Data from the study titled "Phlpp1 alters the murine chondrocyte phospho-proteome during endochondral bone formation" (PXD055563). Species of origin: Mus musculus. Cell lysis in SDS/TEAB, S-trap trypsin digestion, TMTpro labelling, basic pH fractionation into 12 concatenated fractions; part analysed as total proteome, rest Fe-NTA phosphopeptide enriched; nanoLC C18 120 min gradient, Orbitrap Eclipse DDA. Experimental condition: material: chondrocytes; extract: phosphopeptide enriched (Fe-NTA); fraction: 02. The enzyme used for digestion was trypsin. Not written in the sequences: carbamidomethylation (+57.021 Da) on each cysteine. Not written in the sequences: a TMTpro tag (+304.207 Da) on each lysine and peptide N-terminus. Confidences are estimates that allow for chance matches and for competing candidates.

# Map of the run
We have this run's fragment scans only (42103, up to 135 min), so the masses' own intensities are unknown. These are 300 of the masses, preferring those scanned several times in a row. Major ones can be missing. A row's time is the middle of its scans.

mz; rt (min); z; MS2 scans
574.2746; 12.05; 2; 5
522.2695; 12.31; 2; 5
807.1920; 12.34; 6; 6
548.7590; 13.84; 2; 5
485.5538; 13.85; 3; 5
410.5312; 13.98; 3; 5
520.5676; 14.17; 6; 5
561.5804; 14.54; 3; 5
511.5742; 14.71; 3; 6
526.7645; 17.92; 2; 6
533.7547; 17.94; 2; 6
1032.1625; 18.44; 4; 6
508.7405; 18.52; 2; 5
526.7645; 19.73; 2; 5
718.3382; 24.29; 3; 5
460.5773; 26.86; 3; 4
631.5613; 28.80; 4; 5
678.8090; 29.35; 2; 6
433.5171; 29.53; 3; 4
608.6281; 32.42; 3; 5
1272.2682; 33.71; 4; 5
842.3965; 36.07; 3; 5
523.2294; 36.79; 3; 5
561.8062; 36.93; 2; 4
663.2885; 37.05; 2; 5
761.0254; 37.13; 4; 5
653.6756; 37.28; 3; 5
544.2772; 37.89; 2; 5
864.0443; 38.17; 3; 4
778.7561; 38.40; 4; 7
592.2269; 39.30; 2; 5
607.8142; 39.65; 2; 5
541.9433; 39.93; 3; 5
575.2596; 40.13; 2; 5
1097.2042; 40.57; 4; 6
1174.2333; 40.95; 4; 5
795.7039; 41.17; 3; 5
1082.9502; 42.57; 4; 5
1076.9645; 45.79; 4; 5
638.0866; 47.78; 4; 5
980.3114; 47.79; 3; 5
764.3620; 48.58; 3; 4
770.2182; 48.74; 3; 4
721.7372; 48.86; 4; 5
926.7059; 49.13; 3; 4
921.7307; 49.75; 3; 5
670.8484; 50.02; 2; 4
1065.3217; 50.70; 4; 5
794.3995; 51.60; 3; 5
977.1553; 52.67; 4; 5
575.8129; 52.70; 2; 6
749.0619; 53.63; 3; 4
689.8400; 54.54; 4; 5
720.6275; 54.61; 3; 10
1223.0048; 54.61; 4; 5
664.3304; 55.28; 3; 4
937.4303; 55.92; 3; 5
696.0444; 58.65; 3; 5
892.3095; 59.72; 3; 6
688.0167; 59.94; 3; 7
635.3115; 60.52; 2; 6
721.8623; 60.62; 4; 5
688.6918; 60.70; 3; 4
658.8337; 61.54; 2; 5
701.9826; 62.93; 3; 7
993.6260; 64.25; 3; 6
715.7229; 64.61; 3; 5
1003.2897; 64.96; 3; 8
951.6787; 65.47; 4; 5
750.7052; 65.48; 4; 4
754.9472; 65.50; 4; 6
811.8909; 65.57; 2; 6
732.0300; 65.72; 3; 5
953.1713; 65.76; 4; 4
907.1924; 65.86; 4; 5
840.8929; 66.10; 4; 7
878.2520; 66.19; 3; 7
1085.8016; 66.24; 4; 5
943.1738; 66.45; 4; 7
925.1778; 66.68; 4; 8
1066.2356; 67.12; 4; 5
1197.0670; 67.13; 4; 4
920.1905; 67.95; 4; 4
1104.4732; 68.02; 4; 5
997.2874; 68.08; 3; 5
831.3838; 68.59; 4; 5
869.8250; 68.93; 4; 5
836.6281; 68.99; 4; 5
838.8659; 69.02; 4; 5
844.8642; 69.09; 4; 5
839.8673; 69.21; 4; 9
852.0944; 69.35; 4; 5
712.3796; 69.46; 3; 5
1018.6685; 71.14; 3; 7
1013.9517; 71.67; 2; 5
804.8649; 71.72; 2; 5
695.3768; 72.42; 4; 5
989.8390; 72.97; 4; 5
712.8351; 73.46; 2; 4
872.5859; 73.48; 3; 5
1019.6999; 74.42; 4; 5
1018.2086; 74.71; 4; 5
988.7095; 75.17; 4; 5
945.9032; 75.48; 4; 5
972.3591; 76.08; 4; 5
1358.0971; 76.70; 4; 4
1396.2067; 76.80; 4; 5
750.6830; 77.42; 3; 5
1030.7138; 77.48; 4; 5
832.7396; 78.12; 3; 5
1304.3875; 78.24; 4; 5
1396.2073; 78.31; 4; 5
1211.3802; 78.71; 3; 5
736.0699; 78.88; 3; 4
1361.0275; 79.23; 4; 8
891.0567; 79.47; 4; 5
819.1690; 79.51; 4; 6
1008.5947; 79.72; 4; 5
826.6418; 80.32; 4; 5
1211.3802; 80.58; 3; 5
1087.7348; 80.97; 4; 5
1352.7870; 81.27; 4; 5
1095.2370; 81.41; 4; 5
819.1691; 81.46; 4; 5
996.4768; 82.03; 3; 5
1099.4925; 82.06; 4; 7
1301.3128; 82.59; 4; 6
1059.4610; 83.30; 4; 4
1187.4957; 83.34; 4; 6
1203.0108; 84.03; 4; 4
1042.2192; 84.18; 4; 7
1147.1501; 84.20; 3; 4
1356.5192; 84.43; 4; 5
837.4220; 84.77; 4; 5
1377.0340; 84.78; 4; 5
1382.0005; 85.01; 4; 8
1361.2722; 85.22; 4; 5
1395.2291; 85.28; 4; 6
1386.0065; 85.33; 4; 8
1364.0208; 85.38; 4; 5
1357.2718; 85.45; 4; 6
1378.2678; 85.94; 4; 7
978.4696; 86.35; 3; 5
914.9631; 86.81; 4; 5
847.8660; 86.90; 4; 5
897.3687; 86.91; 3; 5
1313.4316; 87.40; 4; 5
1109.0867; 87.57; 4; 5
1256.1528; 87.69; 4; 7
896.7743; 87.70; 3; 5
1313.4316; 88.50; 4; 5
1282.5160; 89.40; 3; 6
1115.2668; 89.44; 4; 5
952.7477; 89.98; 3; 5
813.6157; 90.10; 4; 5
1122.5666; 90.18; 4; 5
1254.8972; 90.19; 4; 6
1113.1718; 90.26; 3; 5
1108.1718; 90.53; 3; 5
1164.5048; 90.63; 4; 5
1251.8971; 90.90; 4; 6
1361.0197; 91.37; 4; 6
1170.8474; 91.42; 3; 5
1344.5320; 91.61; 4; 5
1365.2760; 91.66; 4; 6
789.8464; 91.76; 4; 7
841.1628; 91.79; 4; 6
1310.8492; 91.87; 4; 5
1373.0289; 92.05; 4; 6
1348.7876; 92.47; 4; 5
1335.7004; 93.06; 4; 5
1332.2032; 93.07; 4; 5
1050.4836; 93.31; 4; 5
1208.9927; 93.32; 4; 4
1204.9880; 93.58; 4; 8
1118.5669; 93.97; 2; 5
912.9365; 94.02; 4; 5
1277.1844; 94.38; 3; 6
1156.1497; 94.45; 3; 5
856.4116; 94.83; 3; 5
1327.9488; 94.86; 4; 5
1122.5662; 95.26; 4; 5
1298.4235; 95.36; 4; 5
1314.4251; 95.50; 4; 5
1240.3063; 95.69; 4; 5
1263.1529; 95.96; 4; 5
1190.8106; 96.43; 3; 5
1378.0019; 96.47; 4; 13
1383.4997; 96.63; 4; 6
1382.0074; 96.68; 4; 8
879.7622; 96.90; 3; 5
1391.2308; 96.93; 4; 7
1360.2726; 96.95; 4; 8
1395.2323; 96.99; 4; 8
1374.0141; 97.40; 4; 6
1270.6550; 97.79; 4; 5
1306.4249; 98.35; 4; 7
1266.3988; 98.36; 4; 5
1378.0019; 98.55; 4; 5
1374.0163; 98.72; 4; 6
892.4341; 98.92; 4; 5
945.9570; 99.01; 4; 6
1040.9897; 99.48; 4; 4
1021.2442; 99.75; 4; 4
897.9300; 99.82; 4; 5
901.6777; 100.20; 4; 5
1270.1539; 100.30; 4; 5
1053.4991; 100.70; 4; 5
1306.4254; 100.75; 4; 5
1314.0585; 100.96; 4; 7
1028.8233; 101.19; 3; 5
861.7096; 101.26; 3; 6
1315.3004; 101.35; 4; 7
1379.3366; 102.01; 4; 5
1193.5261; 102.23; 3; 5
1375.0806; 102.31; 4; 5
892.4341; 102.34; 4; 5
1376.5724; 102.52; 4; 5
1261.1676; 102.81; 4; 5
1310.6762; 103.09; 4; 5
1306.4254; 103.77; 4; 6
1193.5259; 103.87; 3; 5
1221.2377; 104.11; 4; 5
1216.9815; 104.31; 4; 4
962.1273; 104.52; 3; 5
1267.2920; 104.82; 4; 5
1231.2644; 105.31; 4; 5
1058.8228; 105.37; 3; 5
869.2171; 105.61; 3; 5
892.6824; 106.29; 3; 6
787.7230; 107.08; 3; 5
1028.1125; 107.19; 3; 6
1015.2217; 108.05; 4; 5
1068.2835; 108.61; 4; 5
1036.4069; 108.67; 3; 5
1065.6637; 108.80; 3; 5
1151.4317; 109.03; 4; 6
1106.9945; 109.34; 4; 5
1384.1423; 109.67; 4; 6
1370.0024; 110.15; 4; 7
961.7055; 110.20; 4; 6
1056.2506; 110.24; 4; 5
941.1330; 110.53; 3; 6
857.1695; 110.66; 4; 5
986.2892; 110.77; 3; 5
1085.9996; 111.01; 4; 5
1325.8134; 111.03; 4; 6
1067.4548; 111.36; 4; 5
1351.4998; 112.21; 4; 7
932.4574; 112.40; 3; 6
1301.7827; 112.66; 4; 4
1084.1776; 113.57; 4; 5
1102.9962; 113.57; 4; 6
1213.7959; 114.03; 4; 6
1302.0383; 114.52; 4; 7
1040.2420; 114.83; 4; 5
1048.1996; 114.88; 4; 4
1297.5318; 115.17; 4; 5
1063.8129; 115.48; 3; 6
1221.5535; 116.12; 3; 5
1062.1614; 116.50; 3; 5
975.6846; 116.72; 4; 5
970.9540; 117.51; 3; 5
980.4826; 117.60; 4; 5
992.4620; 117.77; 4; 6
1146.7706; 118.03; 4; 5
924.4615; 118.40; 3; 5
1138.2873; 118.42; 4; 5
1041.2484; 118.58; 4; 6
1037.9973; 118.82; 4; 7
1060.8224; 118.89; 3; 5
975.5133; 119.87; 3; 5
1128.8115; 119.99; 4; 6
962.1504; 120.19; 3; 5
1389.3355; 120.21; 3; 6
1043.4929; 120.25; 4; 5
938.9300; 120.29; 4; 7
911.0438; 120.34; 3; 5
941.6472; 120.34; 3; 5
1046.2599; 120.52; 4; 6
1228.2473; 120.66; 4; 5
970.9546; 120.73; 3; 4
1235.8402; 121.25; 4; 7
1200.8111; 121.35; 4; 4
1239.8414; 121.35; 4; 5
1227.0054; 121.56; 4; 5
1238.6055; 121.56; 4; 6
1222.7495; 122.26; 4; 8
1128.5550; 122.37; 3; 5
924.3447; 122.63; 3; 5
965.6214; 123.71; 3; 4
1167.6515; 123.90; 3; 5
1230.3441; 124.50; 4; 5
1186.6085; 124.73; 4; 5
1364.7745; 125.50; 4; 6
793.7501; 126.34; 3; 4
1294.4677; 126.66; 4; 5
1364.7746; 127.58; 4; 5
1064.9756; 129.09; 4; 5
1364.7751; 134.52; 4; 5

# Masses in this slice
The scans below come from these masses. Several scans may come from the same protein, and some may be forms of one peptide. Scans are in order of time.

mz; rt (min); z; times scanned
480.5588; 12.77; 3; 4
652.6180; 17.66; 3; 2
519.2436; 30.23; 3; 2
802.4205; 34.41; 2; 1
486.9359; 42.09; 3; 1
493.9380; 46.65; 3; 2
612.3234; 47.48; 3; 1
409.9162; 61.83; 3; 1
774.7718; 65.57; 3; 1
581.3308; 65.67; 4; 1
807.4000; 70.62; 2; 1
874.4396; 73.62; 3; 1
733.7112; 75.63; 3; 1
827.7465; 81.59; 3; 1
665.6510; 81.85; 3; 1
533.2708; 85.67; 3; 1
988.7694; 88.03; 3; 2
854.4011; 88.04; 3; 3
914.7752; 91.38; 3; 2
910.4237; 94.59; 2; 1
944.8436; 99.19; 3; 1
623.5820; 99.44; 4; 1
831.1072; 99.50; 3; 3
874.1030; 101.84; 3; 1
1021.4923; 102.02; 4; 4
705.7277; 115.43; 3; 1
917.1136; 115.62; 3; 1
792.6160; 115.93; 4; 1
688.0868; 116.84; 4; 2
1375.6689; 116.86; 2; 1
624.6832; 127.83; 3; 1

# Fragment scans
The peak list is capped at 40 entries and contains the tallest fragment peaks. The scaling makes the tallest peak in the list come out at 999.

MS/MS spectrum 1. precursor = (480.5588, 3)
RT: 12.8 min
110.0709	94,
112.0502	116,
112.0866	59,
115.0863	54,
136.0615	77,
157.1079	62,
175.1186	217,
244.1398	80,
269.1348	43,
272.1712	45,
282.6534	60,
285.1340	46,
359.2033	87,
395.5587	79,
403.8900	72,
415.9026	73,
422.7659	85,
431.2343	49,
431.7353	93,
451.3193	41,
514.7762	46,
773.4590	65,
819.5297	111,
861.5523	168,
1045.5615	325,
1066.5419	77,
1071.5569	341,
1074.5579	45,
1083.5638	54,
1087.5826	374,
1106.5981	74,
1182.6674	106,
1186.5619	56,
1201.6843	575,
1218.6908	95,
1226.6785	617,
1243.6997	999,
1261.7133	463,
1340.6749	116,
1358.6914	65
Fragment matches:
110.0709: imm. H
112.0866: imm. R-NH3
157.1079: y1-H2O
175.1186: y1
244.1398: y2-H3PO4
ID: RHY(ph)TRS(ph)R - doubtful, 35%; or RHYT(ph)RS(ph)R - doubtful, 15%

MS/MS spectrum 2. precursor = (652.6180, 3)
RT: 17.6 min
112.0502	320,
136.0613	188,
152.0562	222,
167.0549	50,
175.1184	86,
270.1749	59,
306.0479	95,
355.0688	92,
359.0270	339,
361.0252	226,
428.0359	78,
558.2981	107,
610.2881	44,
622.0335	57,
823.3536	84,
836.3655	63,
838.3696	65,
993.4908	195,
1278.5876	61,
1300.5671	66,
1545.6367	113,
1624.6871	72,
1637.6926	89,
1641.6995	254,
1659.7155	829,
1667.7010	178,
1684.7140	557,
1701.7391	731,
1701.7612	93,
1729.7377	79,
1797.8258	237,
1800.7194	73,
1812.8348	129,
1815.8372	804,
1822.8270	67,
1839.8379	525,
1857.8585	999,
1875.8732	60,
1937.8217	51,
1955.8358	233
Fragment matches: none
ID: no confident match

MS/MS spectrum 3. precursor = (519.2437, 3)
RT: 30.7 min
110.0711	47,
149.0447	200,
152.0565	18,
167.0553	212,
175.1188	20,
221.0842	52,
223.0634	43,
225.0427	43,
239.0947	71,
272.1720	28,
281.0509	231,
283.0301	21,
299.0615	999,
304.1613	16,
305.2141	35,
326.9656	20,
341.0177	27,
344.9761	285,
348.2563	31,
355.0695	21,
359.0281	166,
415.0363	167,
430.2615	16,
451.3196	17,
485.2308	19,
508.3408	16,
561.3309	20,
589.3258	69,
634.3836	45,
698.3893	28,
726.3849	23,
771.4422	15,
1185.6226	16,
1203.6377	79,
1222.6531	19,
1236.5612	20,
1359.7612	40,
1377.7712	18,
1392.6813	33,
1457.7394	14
Fragment matches:
110.0711: imm. H
305.2141: whole tag
451.3196: y1
508.3408: y2
589.3258: b4-H3PO4
634.3836: y4-H3PO4
726.3849: b5-H3PO4
771.4422: y5-H3PO4
ID: S(ph)GSAHGS(ph)GK - tentative, 50%; or SGS(ph)AHGS(ph)GK - tentative, 40%

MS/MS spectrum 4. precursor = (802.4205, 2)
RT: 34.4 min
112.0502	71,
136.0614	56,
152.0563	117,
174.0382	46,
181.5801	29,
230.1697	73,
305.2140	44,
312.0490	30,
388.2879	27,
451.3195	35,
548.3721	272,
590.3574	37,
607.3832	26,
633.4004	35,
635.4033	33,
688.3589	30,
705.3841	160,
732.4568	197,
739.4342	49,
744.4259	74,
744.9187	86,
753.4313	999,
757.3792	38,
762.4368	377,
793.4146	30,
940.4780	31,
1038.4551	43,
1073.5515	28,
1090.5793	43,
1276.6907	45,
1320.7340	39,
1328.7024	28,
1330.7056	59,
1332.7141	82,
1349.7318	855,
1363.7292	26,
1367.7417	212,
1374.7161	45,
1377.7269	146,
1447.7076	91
Fragment matches:
305.2140: whole tag
451.3195: y1
548.3721: y2
590.3574: b2
635.4033: y3
688.3589: b3-NH3
705.3841: b3
732.4568: y4
753.4313: p-H3PO4²⁺
793.4146: p-H2O²⁺
1038.4551: b6-H2O
ID: ERDS(ph)PSPK - confident, 99%

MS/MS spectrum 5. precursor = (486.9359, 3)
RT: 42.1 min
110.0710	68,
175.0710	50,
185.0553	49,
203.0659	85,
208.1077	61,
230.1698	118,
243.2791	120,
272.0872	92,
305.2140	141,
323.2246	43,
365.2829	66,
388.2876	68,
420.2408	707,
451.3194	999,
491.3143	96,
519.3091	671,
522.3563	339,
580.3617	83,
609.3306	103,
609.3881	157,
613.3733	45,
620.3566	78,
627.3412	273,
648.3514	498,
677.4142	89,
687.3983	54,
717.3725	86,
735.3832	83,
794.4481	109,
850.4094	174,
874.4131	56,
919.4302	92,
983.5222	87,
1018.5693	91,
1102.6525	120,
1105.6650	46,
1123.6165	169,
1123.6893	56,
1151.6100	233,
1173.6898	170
Fragment matches:
175.0710: int SD-CO
185.0553: int SD-H2O
203.0659: int SD
305.2140: whole tag
420.2408: b1
451.3194: y1
491.3143: a2
519.3091: b2
522.3563: y2
609.3881: y3
620.3566: a3
648.3514: b3
717.3725: b4-H2O
735.3832: b4
850.4094: b5
919.4302: b6-H2O
ID: DVESDSAK - confident, 99%

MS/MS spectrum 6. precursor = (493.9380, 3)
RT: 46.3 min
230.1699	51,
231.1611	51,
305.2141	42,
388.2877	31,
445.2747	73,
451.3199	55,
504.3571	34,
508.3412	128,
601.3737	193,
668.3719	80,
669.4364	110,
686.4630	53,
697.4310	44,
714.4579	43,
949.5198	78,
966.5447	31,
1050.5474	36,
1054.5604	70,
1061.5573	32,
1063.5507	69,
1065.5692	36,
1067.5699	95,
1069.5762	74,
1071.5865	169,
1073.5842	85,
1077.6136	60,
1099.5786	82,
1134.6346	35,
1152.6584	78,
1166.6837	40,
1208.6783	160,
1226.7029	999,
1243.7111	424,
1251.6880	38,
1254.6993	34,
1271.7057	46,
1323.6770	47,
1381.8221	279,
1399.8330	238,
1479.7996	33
Fragment matches:
231.1611: b1²⁺
305.2141: whole tag
451.3199: y1
504.3571: a2
508.3412: y2
601.3737: b3-H3PO4
668.3719: y3
714.4579: b4-H3PO4
1479.7996: p
ID: RAS(ph)LCGK - fairly confident, 90%

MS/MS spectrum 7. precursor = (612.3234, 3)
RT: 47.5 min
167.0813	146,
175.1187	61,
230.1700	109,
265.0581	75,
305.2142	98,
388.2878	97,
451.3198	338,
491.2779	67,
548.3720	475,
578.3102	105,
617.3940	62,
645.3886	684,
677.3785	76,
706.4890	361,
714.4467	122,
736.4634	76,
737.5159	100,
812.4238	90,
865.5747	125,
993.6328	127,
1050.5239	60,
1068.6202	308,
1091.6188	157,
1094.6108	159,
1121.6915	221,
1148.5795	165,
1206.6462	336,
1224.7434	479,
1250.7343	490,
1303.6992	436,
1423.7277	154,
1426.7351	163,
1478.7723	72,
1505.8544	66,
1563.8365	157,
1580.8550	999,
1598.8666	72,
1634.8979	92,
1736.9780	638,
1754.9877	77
Fragment matches: none
ID: no confident match

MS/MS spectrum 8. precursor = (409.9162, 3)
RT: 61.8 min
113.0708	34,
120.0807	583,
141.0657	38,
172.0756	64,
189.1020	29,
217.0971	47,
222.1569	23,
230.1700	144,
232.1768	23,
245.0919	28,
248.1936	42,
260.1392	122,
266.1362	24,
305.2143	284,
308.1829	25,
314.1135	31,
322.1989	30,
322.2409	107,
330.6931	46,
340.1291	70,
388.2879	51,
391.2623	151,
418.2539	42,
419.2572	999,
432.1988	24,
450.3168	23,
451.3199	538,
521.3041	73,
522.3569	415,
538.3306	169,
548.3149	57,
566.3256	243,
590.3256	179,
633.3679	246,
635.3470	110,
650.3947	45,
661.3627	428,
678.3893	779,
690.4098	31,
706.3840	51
Fragment matches:
120.0807: imm. F
305.2143: whole tag
391.2623: a2
419.2572: b2
451.3199: y1
538.3306: a3
548.3149: b3-H2O
566.3256: b3
ID: GGFGPGK - fairly confident, 85%

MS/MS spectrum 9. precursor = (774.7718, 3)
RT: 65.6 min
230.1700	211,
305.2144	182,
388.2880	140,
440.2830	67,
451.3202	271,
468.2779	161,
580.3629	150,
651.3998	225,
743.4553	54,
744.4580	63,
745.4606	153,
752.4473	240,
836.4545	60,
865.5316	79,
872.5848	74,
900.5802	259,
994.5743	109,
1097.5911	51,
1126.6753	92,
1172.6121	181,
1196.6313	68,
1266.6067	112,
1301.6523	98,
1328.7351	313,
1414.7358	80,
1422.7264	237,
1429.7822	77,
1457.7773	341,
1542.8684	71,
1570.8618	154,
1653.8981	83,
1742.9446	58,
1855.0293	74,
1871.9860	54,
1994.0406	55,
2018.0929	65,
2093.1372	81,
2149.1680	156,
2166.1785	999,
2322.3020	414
Fragment matches:
305.2144: whole tag
440.2830: a1
451.3202: y1
468.2779: b1
580.3629: y2
651.3998: y3
752.4473: y4
836.4545: b9²⁺
865.5316: y5
872.5848: a2
900.5802: b2
994.5743: y6
1126.6753: b4
1196.6313: y8
1328.7351: b6
1422.7264: y10
1429.7822: a7
1457.7773: b7
1542.8684: a8
1570.8618: b8
1653.8981: b9-H2O
1742.9446: b10
1855.0293: y11
1871.9860: b11
2322.3020: p
ID: YKPESDELTAEK - confident, 99%

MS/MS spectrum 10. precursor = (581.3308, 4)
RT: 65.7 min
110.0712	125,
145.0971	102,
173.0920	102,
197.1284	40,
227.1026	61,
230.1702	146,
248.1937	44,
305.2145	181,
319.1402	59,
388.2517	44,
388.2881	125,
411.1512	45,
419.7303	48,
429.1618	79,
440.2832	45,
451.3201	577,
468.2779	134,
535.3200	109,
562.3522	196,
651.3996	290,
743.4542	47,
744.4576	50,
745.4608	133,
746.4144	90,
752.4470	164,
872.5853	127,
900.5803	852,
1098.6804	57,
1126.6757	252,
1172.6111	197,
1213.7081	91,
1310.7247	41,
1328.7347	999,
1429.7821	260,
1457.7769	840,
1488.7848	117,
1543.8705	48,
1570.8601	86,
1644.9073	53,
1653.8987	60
Same neutral mass as scan 9, in a different charge state and at about the same time. Recurring here: that scan's b2, b4, b6, b7, b8, y1, y3 and y4.
Fragment matches:
145.0971: int TA-CO
173.0920: int TA
227.1026: int PE
305.2145: whole tag
429.1618: int PESD
440.2832: a1
451.3201: y1
468.2779: b1
562.3522: y2-H2O
651.3996: y3
752.4470: y4
872.5853: a2
900.5803: b2
1098.6804: a4
1126.6757: b4
1213.7081: b5
1310.7247: b6-H2O
1328.7347: b6
1429.7821: a7
1457.7769: b7
1570.8601: b8
1653.8987: b9-H2O
ID: YKPESDELTAEK - confident, 99%

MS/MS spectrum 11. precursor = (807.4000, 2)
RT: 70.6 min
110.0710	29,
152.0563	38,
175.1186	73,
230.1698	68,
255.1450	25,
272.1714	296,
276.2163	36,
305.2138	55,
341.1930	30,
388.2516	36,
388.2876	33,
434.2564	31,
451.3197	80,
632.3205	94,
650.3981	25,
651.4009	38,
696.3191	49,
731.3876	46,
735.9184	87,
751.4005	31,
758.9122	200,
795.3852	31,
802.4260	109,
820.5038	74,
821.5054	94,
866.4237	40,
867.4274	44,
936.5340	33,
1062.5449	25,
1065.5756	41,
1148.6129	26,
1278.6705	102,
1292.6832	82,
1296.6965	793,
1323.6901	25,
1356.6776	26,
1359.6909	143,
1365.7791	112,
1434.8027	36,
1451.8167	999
Fragment matches:
175.1186: y1
255.1450: y2-NH3
272.1714: y2
305.2138: whole tag
341.1930: y3-H3PO4
632.3205: b3-CH4SO
650.3981: y6-H3PO4
696.3191: b3
731.3876: b4-CH4SO
795.3852: b4
802.4260: b5-CH4SO
820.5038: y8-H3PO4
866.4237: b5
867.4274: b5 13C
1062.5449: b7
ID: M(ox)EDVAPVLS(ph)PR - confident, 99%

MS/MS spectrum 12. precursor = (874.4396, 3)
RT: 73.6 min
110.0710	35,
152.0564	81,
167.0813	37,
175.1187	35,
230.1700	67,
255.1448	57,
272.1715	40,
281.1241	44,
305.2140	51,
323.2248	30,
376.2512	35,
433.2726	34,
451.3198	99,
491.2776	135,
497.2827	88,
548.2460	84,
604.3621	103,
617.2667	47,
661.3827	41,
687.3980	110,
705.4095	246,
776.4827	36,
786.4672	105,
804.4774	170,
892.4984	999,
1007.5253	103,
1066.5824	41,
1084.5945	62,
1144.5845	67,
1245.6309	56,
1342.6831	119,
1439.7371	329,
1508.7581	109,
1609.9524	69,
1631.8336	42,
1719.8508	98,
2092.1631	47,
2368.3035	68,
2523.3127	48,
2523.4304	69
Fragment matches:
110.0710: imm. H
175.1187: y1
255.1448: y2-NH3
272.1715: y2
305.2140: whole tag
376.2512: b1
491.2776: b2
497.2827: y4
548.2460: int PPTHD
604.3621: b3
687.3980: b4-H2O
705.4095: b4
776.4827: a5
786.4672: b5-H2O
804.4774: b5
892.4984: y8
1007.5253: y9
1084.5945: b8-H3PO4
1144.5845: y10
1245.6309: y11
1342.6831: y12
1439.7371: y13
1508.7581: y14-H3PO4
1631.8336: b13-H3PO4
1719.8508: y16-H3PO4
ID: ADLTVPNS(ph)PPTHDPGLQPQPR - confident, 99%

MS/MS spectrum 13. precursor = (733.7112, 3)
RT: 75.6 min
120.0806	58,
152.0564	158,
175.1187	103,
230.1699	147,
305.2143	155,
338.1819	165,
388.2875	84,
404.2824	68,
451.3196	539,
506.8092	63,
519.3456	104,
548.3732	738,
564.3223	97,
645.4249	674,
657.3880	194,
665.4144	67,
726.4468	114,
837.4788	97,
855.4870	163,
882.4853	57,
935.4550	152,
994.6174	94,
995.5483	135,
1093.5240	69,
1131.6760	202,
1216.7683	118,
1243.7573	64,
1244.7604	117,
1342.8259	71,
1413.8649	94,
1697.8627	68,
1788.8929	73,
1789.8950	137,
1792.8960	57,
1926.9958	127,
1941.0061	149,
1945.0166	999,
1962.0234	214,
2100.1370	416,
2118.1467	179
Fragment matches:
175.1187: y1
305.2143: whole tag
338.1819: y2
404.2824: b1
506.8092: y5²⁺
564.3223: y6²⁺
882.4853: b11-H3PO4²⁺
1697.8627: y12-H3PO4
ID: VSIS(ph)EGDDKIEYR - tentative, 50%; or VS(ph)ISEGDDKIEYR - tentative, 40%

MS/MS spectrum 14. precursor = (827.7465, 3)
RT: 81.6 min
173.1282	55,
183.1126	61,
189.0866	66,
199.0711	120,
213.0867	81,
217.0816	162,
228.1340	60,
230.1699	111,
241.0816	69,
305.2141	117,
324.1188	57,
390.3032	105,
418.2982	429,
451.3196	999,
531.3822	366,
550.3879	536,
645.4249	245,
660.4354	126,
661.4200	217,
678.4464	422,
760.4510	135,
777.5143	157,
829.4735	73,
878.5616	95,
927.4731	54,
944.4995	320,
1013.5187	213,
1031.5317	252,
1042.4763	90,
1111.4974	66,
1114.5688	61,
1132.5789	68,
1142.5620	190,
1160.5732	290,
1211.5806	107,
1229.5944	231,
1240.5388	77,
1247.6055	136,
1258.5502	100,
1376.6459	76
Fragment matches:
189.0866: int SE-CO
199.0711: int SE-H2O
217.0816: int SE
228.1340: int IN
305.2141: whole tag
390.3032: a1
418.2982: b1
451.3196: y1
531.3822: b2
550.3879: y2
645.4249: b3
660.4354: y3-H2O
661.4200: y3-NH3
678.4464: y3
760.4510: b4
777.5143: y4
829.4735: b5-H3PO4
878.5616: y5
944.4995: b6-H3PO4
1031.5317: b7-H3PO4
1042.4763: b6
1111.4974: b7-H2O
1160.5732: b8-H3PO4
1240.5388: b8-H2O
1247.6055: b9-H3PO4
1258.5502: b8
1376.6459: b10-H3PO4
ID: IINDS(ph)DSESEETVQVK - confident, 99%

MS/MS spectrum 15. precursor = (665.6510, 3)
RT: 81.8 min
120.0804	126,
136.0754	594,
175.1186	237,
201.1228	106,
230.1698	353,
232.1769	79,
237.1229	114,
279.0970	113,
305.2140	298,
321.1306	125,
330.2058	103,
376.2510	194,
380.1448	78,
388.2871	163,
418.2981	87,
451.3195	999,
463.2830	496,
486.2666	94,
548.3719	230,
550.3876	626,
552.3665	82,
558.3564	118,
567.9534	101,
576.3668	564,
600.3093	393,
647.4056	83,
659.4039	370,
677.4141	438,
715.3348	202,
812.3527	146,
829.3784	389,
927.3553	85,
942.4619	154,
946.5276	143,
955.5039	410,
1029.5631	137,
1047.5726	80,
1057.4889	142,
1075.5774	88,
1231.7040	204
Fragment matches:
136.0754: imm. Y
175.1186: y1
201.1228: int SI
279.0970: int YD
305.2140: whole tag
376.2510: b1
380.1448: int TYD
463.2830: b2
486.2666: y4-H3PO4
548.3719: a3
558.3564: b3-H2O
576.3668: b3
600.3093: y5-H3PO4
659.4039: b4-H2O
677.4141: b4
715.3348: y6-H3PO4
829.3784: y7-H3PO4
927.3553: y7
942.4619: y8-H3PO4
955.5039: b6
1057.4889: y9-H3PO4
ID: ASITYDLNDNS(ph)LER - confident, 99%

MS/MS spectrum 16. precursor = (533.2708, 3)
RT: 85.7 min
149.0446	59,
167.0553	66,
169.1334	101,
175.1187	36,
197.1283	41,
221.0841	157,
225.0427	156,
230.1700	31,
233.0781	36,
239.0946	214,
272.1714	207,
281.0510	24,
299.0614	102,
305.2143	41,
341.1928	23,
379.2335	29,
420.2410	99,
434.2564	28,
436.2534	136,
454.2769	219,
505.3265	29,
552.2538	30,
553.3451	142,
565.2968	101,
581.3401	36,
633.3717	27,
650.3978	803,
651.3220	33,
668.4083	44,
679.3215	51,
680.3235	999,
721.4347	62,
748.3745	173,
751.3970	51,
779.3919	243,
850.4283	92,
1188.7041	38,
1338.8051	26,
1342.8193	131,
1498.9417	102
Compared with scan 11, this peptide measures about 15.99 Da lighter. Recurring here: scan 11's y1 and y2. Shifted by that mass: that scan's b3 to 680.3235, b4 to 779.3919, b5 to 850.4283.
Fragment matches:
169.1334: int PV-CO
175.1187: y1
197.1283: int PV
272.1714: y2
305.2143: whole tag
341.1928: y3-H3PO4
436.2534: b1
454.2769: y4-H3PO4
552.2538: y4
553.3451: y5-H3PO4
565.2968: b2
650.3978: y6-H3PO4
651.3220: y5
680.3235: b3
721.4347: y7-H3PO4
748.3745: y6
751.3970: a4
779.3919: b4
850.4283: b5
ID: MEDVAPVLS(ph)PR - confident, 99%

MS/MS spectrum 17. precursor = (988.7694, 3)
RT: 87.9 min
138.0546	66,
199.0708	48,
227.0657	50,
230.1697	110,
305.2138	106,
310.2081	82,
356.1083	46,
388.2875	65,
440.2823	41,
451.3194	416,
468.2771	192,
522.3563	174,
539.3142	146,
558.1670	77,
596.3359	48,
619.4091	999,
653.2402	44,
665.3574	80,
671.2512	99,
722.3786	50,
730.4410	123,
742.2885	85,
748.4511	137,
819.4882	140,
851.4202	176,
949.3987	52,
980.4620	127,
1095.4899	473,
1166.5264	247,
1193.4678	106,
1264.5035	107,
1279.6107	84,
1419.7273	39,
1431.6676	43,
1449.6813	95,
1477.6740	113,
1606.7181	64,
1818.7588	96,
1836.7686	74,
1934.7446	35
Fragment matches:
305.2138: whole tag
310.2081: y3²⁺
440.2823: a1
451.3194: y1
468.2771: b1
522.3563: y2
539.3142: b2
596.3359: b3
619.4091: y3
665.3574: b4-H3PO4
722.3786: b5-H3PO4
730.4410: y4-H2O
748.4511: y4
819.4882: y5
851.4202: b6-H3PO4
949.3987: b6
980.4620: b7-H3PO4
1095.4899: b8-H3PO4
1166.5264: b9-H3PO4
1193.4678: b8
1264.5035: b9
1279.6107: b10-H3PO4
1934.7446: b15-H3PO4
ID: YAGS(ph)GEEDALS(ph)EEDDLAEPAK - confident, 99%

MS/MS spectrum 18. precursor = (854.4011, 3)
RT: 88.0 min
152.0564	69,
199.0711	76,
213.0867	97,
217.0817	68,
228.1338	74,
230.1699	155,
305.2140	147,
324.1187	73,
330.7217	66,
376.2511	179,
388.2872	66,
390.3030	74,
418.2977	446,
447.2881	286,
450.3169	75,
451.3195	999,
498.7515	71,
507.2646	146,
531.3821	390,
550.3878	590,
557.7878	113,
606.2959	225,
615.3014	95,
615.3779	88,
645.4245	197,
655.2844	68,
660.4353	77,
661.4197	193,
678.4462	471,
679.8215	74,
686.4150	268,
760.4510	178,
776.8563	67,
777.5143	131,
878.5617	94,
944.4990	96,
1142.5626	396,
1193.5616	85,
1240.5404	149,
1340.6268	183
Against scan 14, this peptide measures about 79.96 Da heavier. Shared peaks include that scan's b2, b3, b4, y1, y2, y3, y4 and y5.
Fragment matches:
199.0711: int ES-H2O
217.0817: int ES
228.1338: int IN
305.2140: whole tag
390.3030: a1
418.2977: b1
451.3195: y1
531.3821: b2
550.3878: y2
645.4245: b3
660.4353: y3-H2O
661.4197: y3-NH3
678.4462: y3
760.4510: b4
777.5143: y4
878.5617: y5
944.4990: b6-H3PO4
1240.5404: b8-H3PO4
ID: IINDS(ph)DS(ph)ESEETVQVK - fairly confident, 85%; or IINDS(ph)DSES(ph)EETVQVK - doubtful, 10%

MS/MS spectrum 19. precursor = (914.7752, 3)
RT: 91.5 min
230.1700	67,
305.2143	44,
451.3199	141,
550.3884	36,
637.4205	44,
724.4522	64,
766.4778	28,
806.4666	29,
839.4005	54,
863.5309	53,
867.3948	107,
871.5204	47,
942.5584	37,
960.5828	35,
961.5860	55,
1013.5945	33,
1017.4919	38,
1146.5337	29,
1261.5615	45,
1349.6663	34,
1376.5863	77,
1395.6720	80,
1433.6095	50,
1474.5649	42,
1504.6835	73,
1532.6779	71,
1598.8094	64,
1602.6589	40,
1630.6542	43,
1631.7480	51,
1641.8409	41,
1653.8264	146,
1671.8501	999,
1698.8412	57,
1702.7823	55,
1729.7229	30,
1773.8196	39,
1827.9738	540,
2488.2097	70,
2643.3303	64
Fragment matches:
305.2143: whole tag
451.3199: y1
550.3884: y2
637.4205: y3
724.4522: y4
871.5204: y5
942.5584: y6
1013.5945: y7
1017.4919: b6-H3PO4
1146.5337: b7-H3PO4
1261.5615: b8-H3PO4
1376.5863: b9-H3PO4
1433.6095: b10-H3PO4
1474.5649: b9
1532.6779: b11-H3PO4
1602.6589: a11
1630.6542: b11
1631.7480: b12-H3PO4
1702.7823: b13-H3PO4
1729.7229: b12
1773.8196: b14-H3PO4
ID: EEDRNS(ph)EDDGVVAAFSSVK - confident, 99%

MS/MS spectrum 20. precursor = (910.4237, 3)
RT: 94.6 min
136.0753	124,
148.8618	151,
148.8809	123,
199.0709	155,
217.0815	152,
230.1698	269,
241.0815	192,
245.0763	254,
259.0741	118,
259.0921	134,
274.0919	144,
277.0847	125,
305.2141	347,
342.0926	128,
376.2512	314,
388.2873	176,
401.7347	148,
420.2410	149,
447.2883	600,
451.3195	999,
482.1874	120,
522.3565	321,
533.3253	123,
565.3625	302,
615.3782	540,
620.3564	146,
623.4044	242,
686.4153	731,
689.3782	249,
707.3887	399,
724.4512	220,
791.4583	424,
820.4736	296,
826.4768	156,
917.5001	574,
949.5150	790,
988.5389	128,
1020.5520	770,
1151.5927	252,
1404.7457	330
Fragment matches:
199.0709: int SE-H2O
217.0815: int SE
259.0741: int EM(ox)-H2O
277.0847: int EM(ox)
305.2141: whole tag
420.2410: b1
451.3195: y1
533.3253: b2
565.3625: y2
620.3564: b3
689.3782: b4-H2O
707.3887: b4
791.4583: y4
820.4736: b5
917.5001: y6-H3PO4
949.5150: b6
988.5389: y7-H3PO4
1020.5520: b7
1151.5927: b8
ID: DLSSLEAMSEM(ox)EAGS(ph)PENK - fairly confident, 95%

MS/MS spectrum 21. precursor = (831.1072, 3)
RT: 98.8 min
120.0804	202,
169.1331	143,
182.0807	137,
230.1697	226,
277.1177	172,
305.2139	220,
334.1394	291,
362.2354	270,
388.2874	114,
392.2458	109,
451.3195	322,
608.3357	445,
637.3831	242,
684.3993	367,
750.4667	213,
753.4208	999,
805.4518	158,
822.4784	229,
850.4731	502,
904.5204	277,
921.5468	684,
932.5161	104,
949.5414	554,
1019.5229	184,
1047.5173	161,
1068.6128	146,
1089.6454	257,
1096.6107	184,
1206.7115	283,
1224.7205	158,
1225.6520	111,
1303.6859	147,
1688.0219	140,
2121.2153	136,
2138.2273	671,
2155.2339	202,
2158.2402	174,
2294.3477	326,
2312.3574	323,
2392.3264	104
Fragment matches:
120.0804: imm. F
305.2139: whole tag
392.2458: b1
451.3195: y1
608.3357: b3-H3PO4
637.3831: y3
750.4667: y4
1089.6454: y7
1688.0219: y10-H3PO4
ID: SFS(ph)PKS(ph)PLELGEK - confident, 99%

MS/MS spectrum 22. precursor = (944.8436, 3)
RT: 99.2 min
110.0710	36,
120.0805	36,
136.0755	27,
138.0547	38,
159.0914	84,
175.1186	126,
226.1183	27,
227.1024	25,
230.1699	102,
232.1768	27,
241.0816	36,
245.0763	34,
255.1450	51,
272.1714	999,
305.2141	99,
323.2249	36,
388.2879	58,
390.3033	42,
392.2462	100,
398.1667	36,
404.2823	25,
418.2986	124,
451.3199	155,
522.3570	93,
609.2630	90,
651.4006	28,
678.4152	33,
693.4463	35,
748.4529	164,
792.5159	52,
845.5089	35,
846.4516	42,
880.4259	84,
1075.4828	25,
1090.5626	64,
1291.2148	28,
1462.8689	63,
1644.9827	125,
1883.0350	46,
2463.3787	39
Fragment matches:
175.1186: y1
226.1183: int PGA
255.1450: y2-NH3
272.1714: y2
305.2141: whole tag
392.2462: b1
398.1667: int PGAGD
880.4259: y10
1090.5626: y12
1462.8689: b8
1644.9827: b10-H3PO4
2463.3787: b20-H3PO4
ID: SPLELGEKLS(ph)PLPGGPGAGDPR - fairly confident, 90%

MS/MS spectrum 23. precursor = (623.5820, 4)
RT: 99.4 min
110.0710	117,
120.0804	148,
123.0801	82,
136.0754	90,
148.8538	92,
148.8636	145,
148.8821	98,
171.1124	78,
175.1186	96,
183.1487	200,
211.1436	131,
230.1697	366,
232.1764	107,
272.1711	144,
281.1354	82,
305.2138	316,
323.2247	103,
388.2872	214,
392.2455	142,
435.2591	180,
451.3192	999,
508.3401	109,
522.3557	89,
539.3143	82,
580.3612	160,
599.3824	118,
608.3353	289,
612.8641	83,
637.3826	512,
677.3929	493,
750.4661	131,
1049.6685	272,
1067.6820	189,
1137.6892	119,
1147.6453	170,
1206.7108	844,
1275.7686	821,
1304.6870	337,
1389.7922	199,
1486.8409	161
The same neutral mass as scan 21, in a different charge state. Shared peaks include scan 21's b1, y1, y3 and y4.
Fragment matches:
120.0804: imm. F
305.2138: whole tag
392.2455: b1
451.3192: y1
539.3143: b2
580.3612: y2
608.3353: b3-H3PO4
637.3826: y3
750.4661: y4
1137.6892: b5-H3PO4
1304.6870: b6-H3PO4
ID: SFS(ph)PKS(ph)PLELGEK - confident, 99%

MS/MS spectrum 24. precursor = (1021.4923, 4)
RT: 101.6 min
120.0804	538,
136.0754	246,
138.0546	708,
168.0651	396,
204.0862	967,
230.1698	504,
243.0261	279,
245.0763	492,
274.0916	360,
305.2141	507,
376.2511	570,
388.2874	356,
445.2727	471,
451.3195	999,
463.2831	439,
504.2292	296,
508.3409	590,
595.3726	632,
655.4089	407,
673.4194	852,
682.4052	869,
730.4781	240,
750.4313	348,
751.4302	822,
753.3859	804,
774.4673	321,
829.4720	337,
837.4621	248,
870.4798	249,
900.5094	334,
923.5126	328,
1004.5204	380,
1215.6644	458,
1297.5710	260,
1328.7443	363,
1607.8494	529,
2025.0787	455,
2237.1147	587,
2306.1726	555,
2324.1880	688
Fragment matches:
120.0804: imm. F
136.0754: imm. Y
245.0763: int ED
305.2141: whole tag
376.2511: b1
445.2727: b2-H2O
451.3195: y1
463.2831: b2
508.3409: y2
595.3726: y3
655.4089: b4-H2O
673.4194: b4
682.4052: y4
774.4673: b5
829.4720: y5
870.4798: y10²⁺
900.5094: y6
1004.5204: y13-NH3²⁺
2025.0787: y13
2306.1726: y16-H3PO4
ID: ASPITNDGEDEFVPS(ph)DGLDKDEYAFSSGK - tentative, 40%; or AS(ph)PITNDGEDEFVPSDGLDKDEYAFSSGK - doubtful, 35%; or ASPIT(ph)NDGEDEFVPSDGLDKDEYAFSSGK - doubtful, 10%

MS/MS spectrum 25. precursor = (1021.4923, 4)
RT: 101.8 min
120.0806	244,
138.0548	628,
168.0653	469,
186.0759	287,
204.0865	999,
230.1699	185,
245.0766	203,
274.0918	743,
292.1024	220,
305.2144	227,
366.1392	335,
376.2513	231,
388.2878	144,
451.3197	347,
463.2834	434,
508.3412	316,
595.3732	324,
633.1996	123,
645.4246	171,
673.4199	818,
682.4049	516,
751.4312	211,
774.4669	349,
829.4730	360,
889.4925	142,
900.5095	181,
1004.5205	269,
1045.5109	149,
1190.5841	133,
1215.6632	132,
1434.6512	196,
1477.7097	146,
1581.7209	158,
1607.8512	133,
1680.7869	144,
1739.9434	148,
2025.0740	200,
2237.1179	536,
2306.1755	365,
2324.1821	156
Fragment matches:
120.0806: imm. F
245.0766: int ED
305.2144: whole tag
376.2513: b1
451.3197: y1
463.2834: b2
508.3412: y2
595.3732: y3
645.4246: a4
673.4199: b4
682.4049: y4
774.4669: b5
829.4730: y5
900.5095: y6
1004.5205: y13-NH3²⁺
1739.9434: y10
2025.0740: y13
2306.1755: y16-H3PO4
ID: ASPITNDGEDEFVPS(ph)DGLDKDEYAFSSGK - leaning, 75%; or ASPIT(ph)NDGEDEFVPSDGLDKDEYAFSSGK - doubtful, 10%

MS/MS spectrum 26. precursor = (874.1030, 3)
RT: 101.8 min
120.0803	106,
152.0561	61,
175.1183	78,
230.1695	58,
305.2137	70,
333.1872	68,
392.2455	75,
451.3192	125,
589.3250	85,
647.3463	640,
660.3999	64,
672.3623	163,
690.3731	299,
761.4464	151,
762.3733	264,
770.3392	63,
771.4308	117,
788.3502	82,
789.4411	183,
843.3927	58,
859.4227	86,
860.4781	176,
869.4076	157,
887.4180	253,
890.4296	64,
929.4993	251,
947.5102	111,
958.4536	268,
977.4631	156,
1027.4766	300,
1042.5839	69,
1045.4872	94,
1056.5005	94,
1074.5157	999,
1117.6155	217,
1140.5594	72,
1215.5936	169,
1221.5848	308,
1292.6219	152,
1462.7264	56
Fragment matches:
120.0803: imm. F
175.1183: y1
305.2137: whole tag
333.1872: y3
392.2455: b1
589.3250: b3-H3PO4
647.3463: y7
690.3731: b4-H3PO4
762.3733: y8
770.3392: b4-H2O
788.3502: b4
789.4411: b5-H3PO4
859.4227: a5
860.4781: b6-H3PO4
869.4076: b5-H2O
887.4180: b5
890.4296: y9
947.5102: b7-H3PO4
958.4536: b6
977.4631: y10
1027.4766: b7-H2O
1045.4872: b7
1056.5005: y11-H2O
1074.5157: y11
1117.6155: b9-H3PO4
1140.5594: b8-H2O
1215.5936: b9
1221.5848: y12
1292.6219: y13
1462.7264: y15
ID: SQS(ph)TVASLGLAFPSQN(deam)GSAVASR - fairly confident, 90%

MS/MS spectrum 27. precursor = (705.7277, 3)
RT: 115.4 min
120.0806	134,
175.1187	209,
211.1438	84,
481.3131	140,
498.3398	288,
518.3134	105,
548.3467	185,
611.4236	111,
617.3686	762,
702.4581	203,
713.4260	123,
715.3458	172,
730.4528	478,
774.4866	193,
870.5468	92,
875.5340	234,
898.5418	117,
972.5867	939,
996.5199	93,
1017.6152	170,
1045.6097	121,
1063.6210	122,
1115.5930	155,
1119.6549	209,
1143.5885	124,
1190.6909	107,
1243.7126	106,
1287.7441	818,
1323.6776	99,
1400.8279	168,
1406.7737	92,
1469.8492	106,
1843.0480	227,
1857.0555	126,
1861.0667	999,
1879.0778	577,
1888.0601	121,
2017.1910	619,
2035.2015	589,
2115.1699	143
Fragment matches:
120.0806: imm. F
175.1187: y1
211.1438: int LP
481.3131: y4-NH3
498.3398: y4
548.3467: b2
611.4236: y5
617.3686: b3-H3PO4
715.3458: b3
730.4528: b4-H3PO4
774.4866: y6
875.5340: y7
898.5418: b6-H3PO4
972.5867: y8
996.5199: b6
1045.6097: b7-H3PO4
1115.5930: a7
1119.6549: y9
1143.5885: b7
1190.6909: y10
1243.7126: b9-H3PO4
1287.7441: y11
1323.6776: b9-H2O
1400.8279: y12
1406.7737: b10-H3PO4
1469.8492: y13-H3PO4
2115.1699: p
ID: SRS(ph)LPAFPTYLPLIR - confident, 98%

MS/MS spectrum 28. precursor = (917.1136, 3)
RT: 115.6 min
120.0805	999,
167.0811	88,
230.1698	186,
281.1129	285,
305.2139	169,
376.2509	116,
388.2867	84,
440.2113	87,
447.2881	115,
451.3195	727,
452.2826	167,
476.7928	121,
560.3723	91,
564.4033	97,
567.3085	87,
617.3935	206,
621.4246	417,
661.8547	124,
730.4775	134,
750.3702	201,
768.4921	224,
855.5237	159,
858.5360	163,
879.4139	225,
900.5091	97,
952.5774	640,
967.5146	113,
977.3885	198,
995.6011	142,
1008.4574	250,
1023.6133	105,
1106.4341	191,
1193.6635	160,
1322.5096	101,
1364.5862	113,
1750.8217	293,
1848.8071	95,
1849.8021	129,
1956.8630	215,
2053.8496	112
Fragment matches:
120.0805: imm. F
305.2139: whole tag
451.3195: y1
452.2826: b1
476.7928: y6²⁺
564.4033: y2
567.3085: b2
621.4246: y3
750.3702: b4-H3PO4
768.4921: y4
855.5237: y5
879.4139: b5-H3PO4
952.5774: y6
977.3885: b5
1008.4574: b6-H3PO4
1023.6133: y7
1106.4341: b6
1322.5096: b8
ID: FDS(ph)NEEDTASVFAPSFGLK - confident, 99%

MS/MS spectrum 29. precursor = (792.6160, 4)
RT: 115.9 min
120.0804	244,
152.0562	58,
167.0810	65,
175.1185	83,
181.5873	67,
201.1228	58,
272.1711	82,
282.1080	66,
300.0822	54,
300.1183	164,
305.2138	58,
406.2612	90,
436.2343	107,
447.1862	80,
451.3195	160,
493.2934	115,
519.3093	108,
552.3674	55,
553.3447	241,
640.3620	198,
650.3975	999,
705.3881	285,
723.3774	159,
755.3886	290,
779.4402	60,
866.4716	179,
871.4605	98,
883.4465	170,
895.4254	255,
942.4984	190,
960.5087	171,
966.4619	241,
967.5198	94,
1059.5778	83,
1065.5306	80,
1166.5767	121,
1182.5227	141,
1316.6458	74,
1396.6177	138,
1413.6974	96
Fragment matches:
120.0804: imm. F
175.1185: y1
272.1711: y2
282.1080: int PSD-H2O
300.1183: int PSD
305.2138: whole tag
406.2612: b1
447.1862: int FPSD
493.2934: b2
553.3447: y5
640.3620: b3
650.3975: y6
755.3886: b4
779.4402: y7
866.4716: y8
883.4465: b5
967.5198: y9
1182.5227: b8-H3PO4
1316.6458: y12
1396.6177: b10-H3PO4
1413.6974: y13
ID: TSFDQDS(ph)DVDIFPSDFTSEPPALPR - confident, 99%

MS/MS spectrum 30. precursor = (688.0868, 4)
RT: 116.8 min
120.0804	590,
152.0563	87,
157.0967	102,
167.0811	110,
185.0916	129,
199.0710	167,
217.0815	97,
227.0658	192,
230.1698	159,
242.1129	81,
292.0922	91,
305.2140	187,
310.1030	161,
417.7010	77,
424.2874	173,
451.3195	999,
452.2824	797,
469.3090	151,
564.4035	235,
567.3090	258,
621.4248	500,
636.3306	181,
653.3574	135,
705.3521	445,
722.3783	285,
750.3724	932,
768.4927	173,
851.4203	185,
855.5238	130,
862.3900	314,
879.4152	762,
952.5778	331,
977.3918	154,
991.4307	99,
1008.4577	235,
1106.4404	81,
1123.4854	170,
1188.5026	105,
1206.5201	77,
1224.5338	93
Same neutral mass as scan 28, in a different charge state. The peaks in common include that scan's b5, b6, y1, y2, y3, y4, y5 and y6.
Fragment matches:
120.0804: imm. F
157.0967: int PS-CO
167.0811: int PS-H2O
185.0916: int PS
199.0710: int DT-H2O
217.0815: int DT
305.2140: whole tag
424.2874: a1
451.3195: y1
452.2824: b1
564.4035: y2
567.3090: b2
621.4248: y3
636.3306: b3-H3PO4
750.3724: b4-H3PO4
768.4927: y4
855.5238: y5
879.4152: b5-H3PO4
952.5778: y6
977.3918: b5
1008.4577: b6-H3PO4
1106.4404: b6
1123.4854: b7-H3PO4
1224.5338: b8-H3PO4
ID: FDS(ph)NEEDTASVFAPSFGLK - confident, 99%

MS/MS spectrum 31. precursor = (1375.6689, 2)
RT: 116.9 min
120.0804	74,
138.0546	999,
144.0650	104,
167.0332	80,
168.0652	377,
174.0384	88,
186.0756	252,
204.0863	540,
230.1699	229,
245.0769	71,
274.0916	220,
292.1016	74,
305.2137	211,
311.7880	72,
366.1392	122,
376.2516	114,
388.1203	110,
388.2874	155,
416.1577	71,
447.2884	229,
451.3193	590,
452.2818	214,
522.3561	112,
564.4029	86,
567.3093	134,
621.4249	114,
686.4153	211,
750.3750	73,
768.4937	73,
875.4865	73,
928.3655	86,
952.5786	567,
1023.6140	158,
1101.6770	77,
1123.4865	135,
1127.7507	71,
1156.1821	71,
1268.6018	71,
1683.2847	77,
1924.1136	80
Fragment matches:
120.0804: imm. F
305.2137: whole tag
451.3193: y1
452.2818: b1
564.4029: y2
567.3093: b2
621.4249: y3
750.3750: b4-H3PO4
768.4937: y4
952.5786: y6
1023.6140: y7
1123.4865: b7-H3PO4
ID: FDS(ph)NEEDTASVFAPSFGLK isolated at M+1 - confident, 98%

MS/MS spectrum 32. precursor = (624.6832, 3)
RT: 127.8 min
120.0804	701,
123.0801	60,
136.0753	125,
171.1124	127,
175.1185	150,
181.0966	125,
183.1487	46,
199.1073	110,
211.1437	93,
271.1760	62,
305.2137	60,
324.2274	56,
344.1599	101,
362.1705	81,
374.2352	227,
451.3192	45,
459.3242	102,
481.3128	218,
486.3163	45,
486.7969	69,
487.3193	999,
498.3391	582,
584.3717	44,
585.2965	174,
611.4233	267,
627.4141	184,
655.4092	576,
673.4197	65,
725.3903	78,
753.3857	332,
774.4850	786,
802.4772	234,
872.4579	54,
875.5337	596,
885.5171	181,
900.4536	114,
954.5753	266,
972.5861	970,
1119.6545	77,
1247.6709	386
Against scan 27, the neutral mass is about 243.13 Da lighter. The peaks in common include that scan's y1, y4, y5, y6, y7, y8 and y9. Shifted by that mass: scan 27's b6 to 753.3857 (b4 here), b7 to 900.4536 (b5 here).
Fragment matches:
120.0804: imm. F
136.0753: imm. Y
171.1124: int PT-CO
175.1185: y1
181.0966: int PT-H2O
183.1487: int LP-CO
199.1073: int PT
211.1437: int LP
271.1760: y2-NH3
305.2137: whole tag
324.2274: int LPL
344.1599: int PTY-H2O
362.1705: int PTY
481.3128: y4-NH3
486.7969: y8²⁺
487.3193: b2-H3PO4
498.3391: y4
584.3717: b3-H3PO4
585.2965: b2
611.4233: y5
655.4092: b4-H3PO4
725.3903: a4
753.3857: b4
774.4850: y6
802.4772: b5-H3PO4
872.4579: a5
875.5337: y7
900.4536: b5
954.5753: y8-H2O
972.5861: y8
1119.6545: y9
ID: S(ph)LPAFPTYLPLIR - confident, 99%

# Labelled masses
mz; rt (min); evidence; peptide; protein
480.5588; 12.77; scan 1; RHY(ph)TRS(ph)R (only a guess); Tra2b, if the peptide is right
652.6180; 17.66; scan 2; unlabelled; -
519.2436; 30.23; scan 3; S(ph)GSAHGS(ph)GK (site uncertain); Tra2b
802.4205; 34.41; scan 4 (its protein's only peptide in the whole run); ERDS(ph)PSPK; Cwc25 (rests on one peptide)
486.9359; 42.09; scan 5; DVESDSAK; P4hb
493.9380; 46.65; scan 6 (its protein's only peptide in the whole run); RAS(ph)LCGK; Klc1 (rests on one peptide)
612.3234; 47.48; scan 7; unlabelled; -
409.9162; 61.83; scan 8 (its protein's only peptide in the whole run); GGFGPGK; Fus (rests on one peptide)
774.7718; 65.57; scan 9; YKPESDELTAEK; P4hb
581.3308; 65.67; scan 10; YKPESDELTAEK; P4hb
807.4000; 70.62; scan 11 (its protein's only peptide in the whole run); M(ox)EDVAPVLS(ph)PR; Zkscan3 (rests on one peptide)
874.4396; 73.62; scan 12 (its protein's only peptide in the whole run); ADLTVPNS(ph)PPTHDPGLQPQPR; Uncharacterized protein (Q8C913) (rests on one peptide)
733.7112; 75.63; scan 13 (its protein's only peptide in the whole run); VSIS(ph)EGDDKIEYR (site uncertain); Fbl (rests on one peptide)
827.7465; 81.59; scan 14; IINDS(ph)DSESEETVQVK; a variant or close relative of Rfc1
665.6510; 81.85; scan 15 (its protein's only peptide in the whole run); ASITYDLNDNS(ph)LER; Mis18bp1 (rests on one peptide)
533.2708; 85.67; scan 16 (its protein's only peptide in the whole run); MEDVAPVLS(ph)PR; Zkscan3 (rests on one peptide)
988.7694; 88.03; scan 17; YAGS(ph)GEEDALS(ph)EEDDLAEPAK; Tut7
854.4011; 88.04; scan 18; IINDS(ph)DS(ph)ESEETVQVK (site uncertain); a variant or close relative of Rfc1
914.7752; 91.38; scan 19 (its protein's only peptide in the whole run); EEDRNS(ph)EDDGVVAAFSSVK; Aatf (rests on one peptide)
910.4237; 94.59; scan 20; DLSSLEAMSEM(ox)EAGS(ph)PENK; Tut7
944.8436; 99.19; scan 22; SPLELGEKLS(ph)PLPGGPGAGDPR; Nab2
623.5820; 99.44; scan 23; SFS(ph)PKS(ph)PLELGEK; Nab2
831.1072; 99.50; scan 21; SFS(ph)PKS(ph)PLELGEK; Nab2
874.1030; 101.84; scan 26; SQS(ph)TVASLGLAFPSQN(deam)GSAVASR; Lyst
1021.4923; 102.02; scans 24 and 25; ASPITNDGEDEFVPS(ph)DGLDKDEYAFSSGK (site uncertain); Top2b
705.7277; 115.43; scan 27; SRS(ph)LPAFPTYLPLIR; Lyst
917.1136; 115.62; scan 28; FDS(ph)NEEDTASVFAPSFGLK; Top2b
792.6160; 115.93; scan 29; TSFDQDS(ph)DVDIFPSDFTSEPPALPR; Top2b
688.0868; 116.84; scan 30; FDS(ph)NEEDTASVFAPSFGLK; Top2b
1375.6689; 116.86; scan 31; FDS(ph)NEEDTASVFAPSFGLK isolated at M+1; Top2b
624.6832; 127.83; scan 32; S(ph)LPAFPTYLPLIR; Lyst

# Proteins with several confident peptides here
- Scans 5, 9 and 10: 2 peptides of Protein disulfide-isomerase (P4hb, P09103). These scans cover residues 165-172 and 329-340 of its 509 residues.
- Scans 17 and 20: 2 peptides of Terminal uridylyltransferase 7 (Tut7, Q5BLK4). These scans cover residues 158-176 and 881-901 of its 1491 residues.
- Scans 21, 22 and 23: 2 peptides of NGFI-A-binding protein 2 (Nab2, Q61127). These scans cover residues 157-183 of its 525 residues.
- Scans 24, 25, 28, 29, 30 and 31: 3 peptides of DNA topoisomerase 2-beta (Top2b, Q64511). These scans cover residues 1386-1414, 1451-1469 and 1562-1586 of its 1612 residues.
- Scans 26, 27 and 32: 3 peptides of Lysosomal-trafficking regulator (Lyst, P97412). These scans cover residues 2097-2111 and 2229-2251 of its 3788 residues.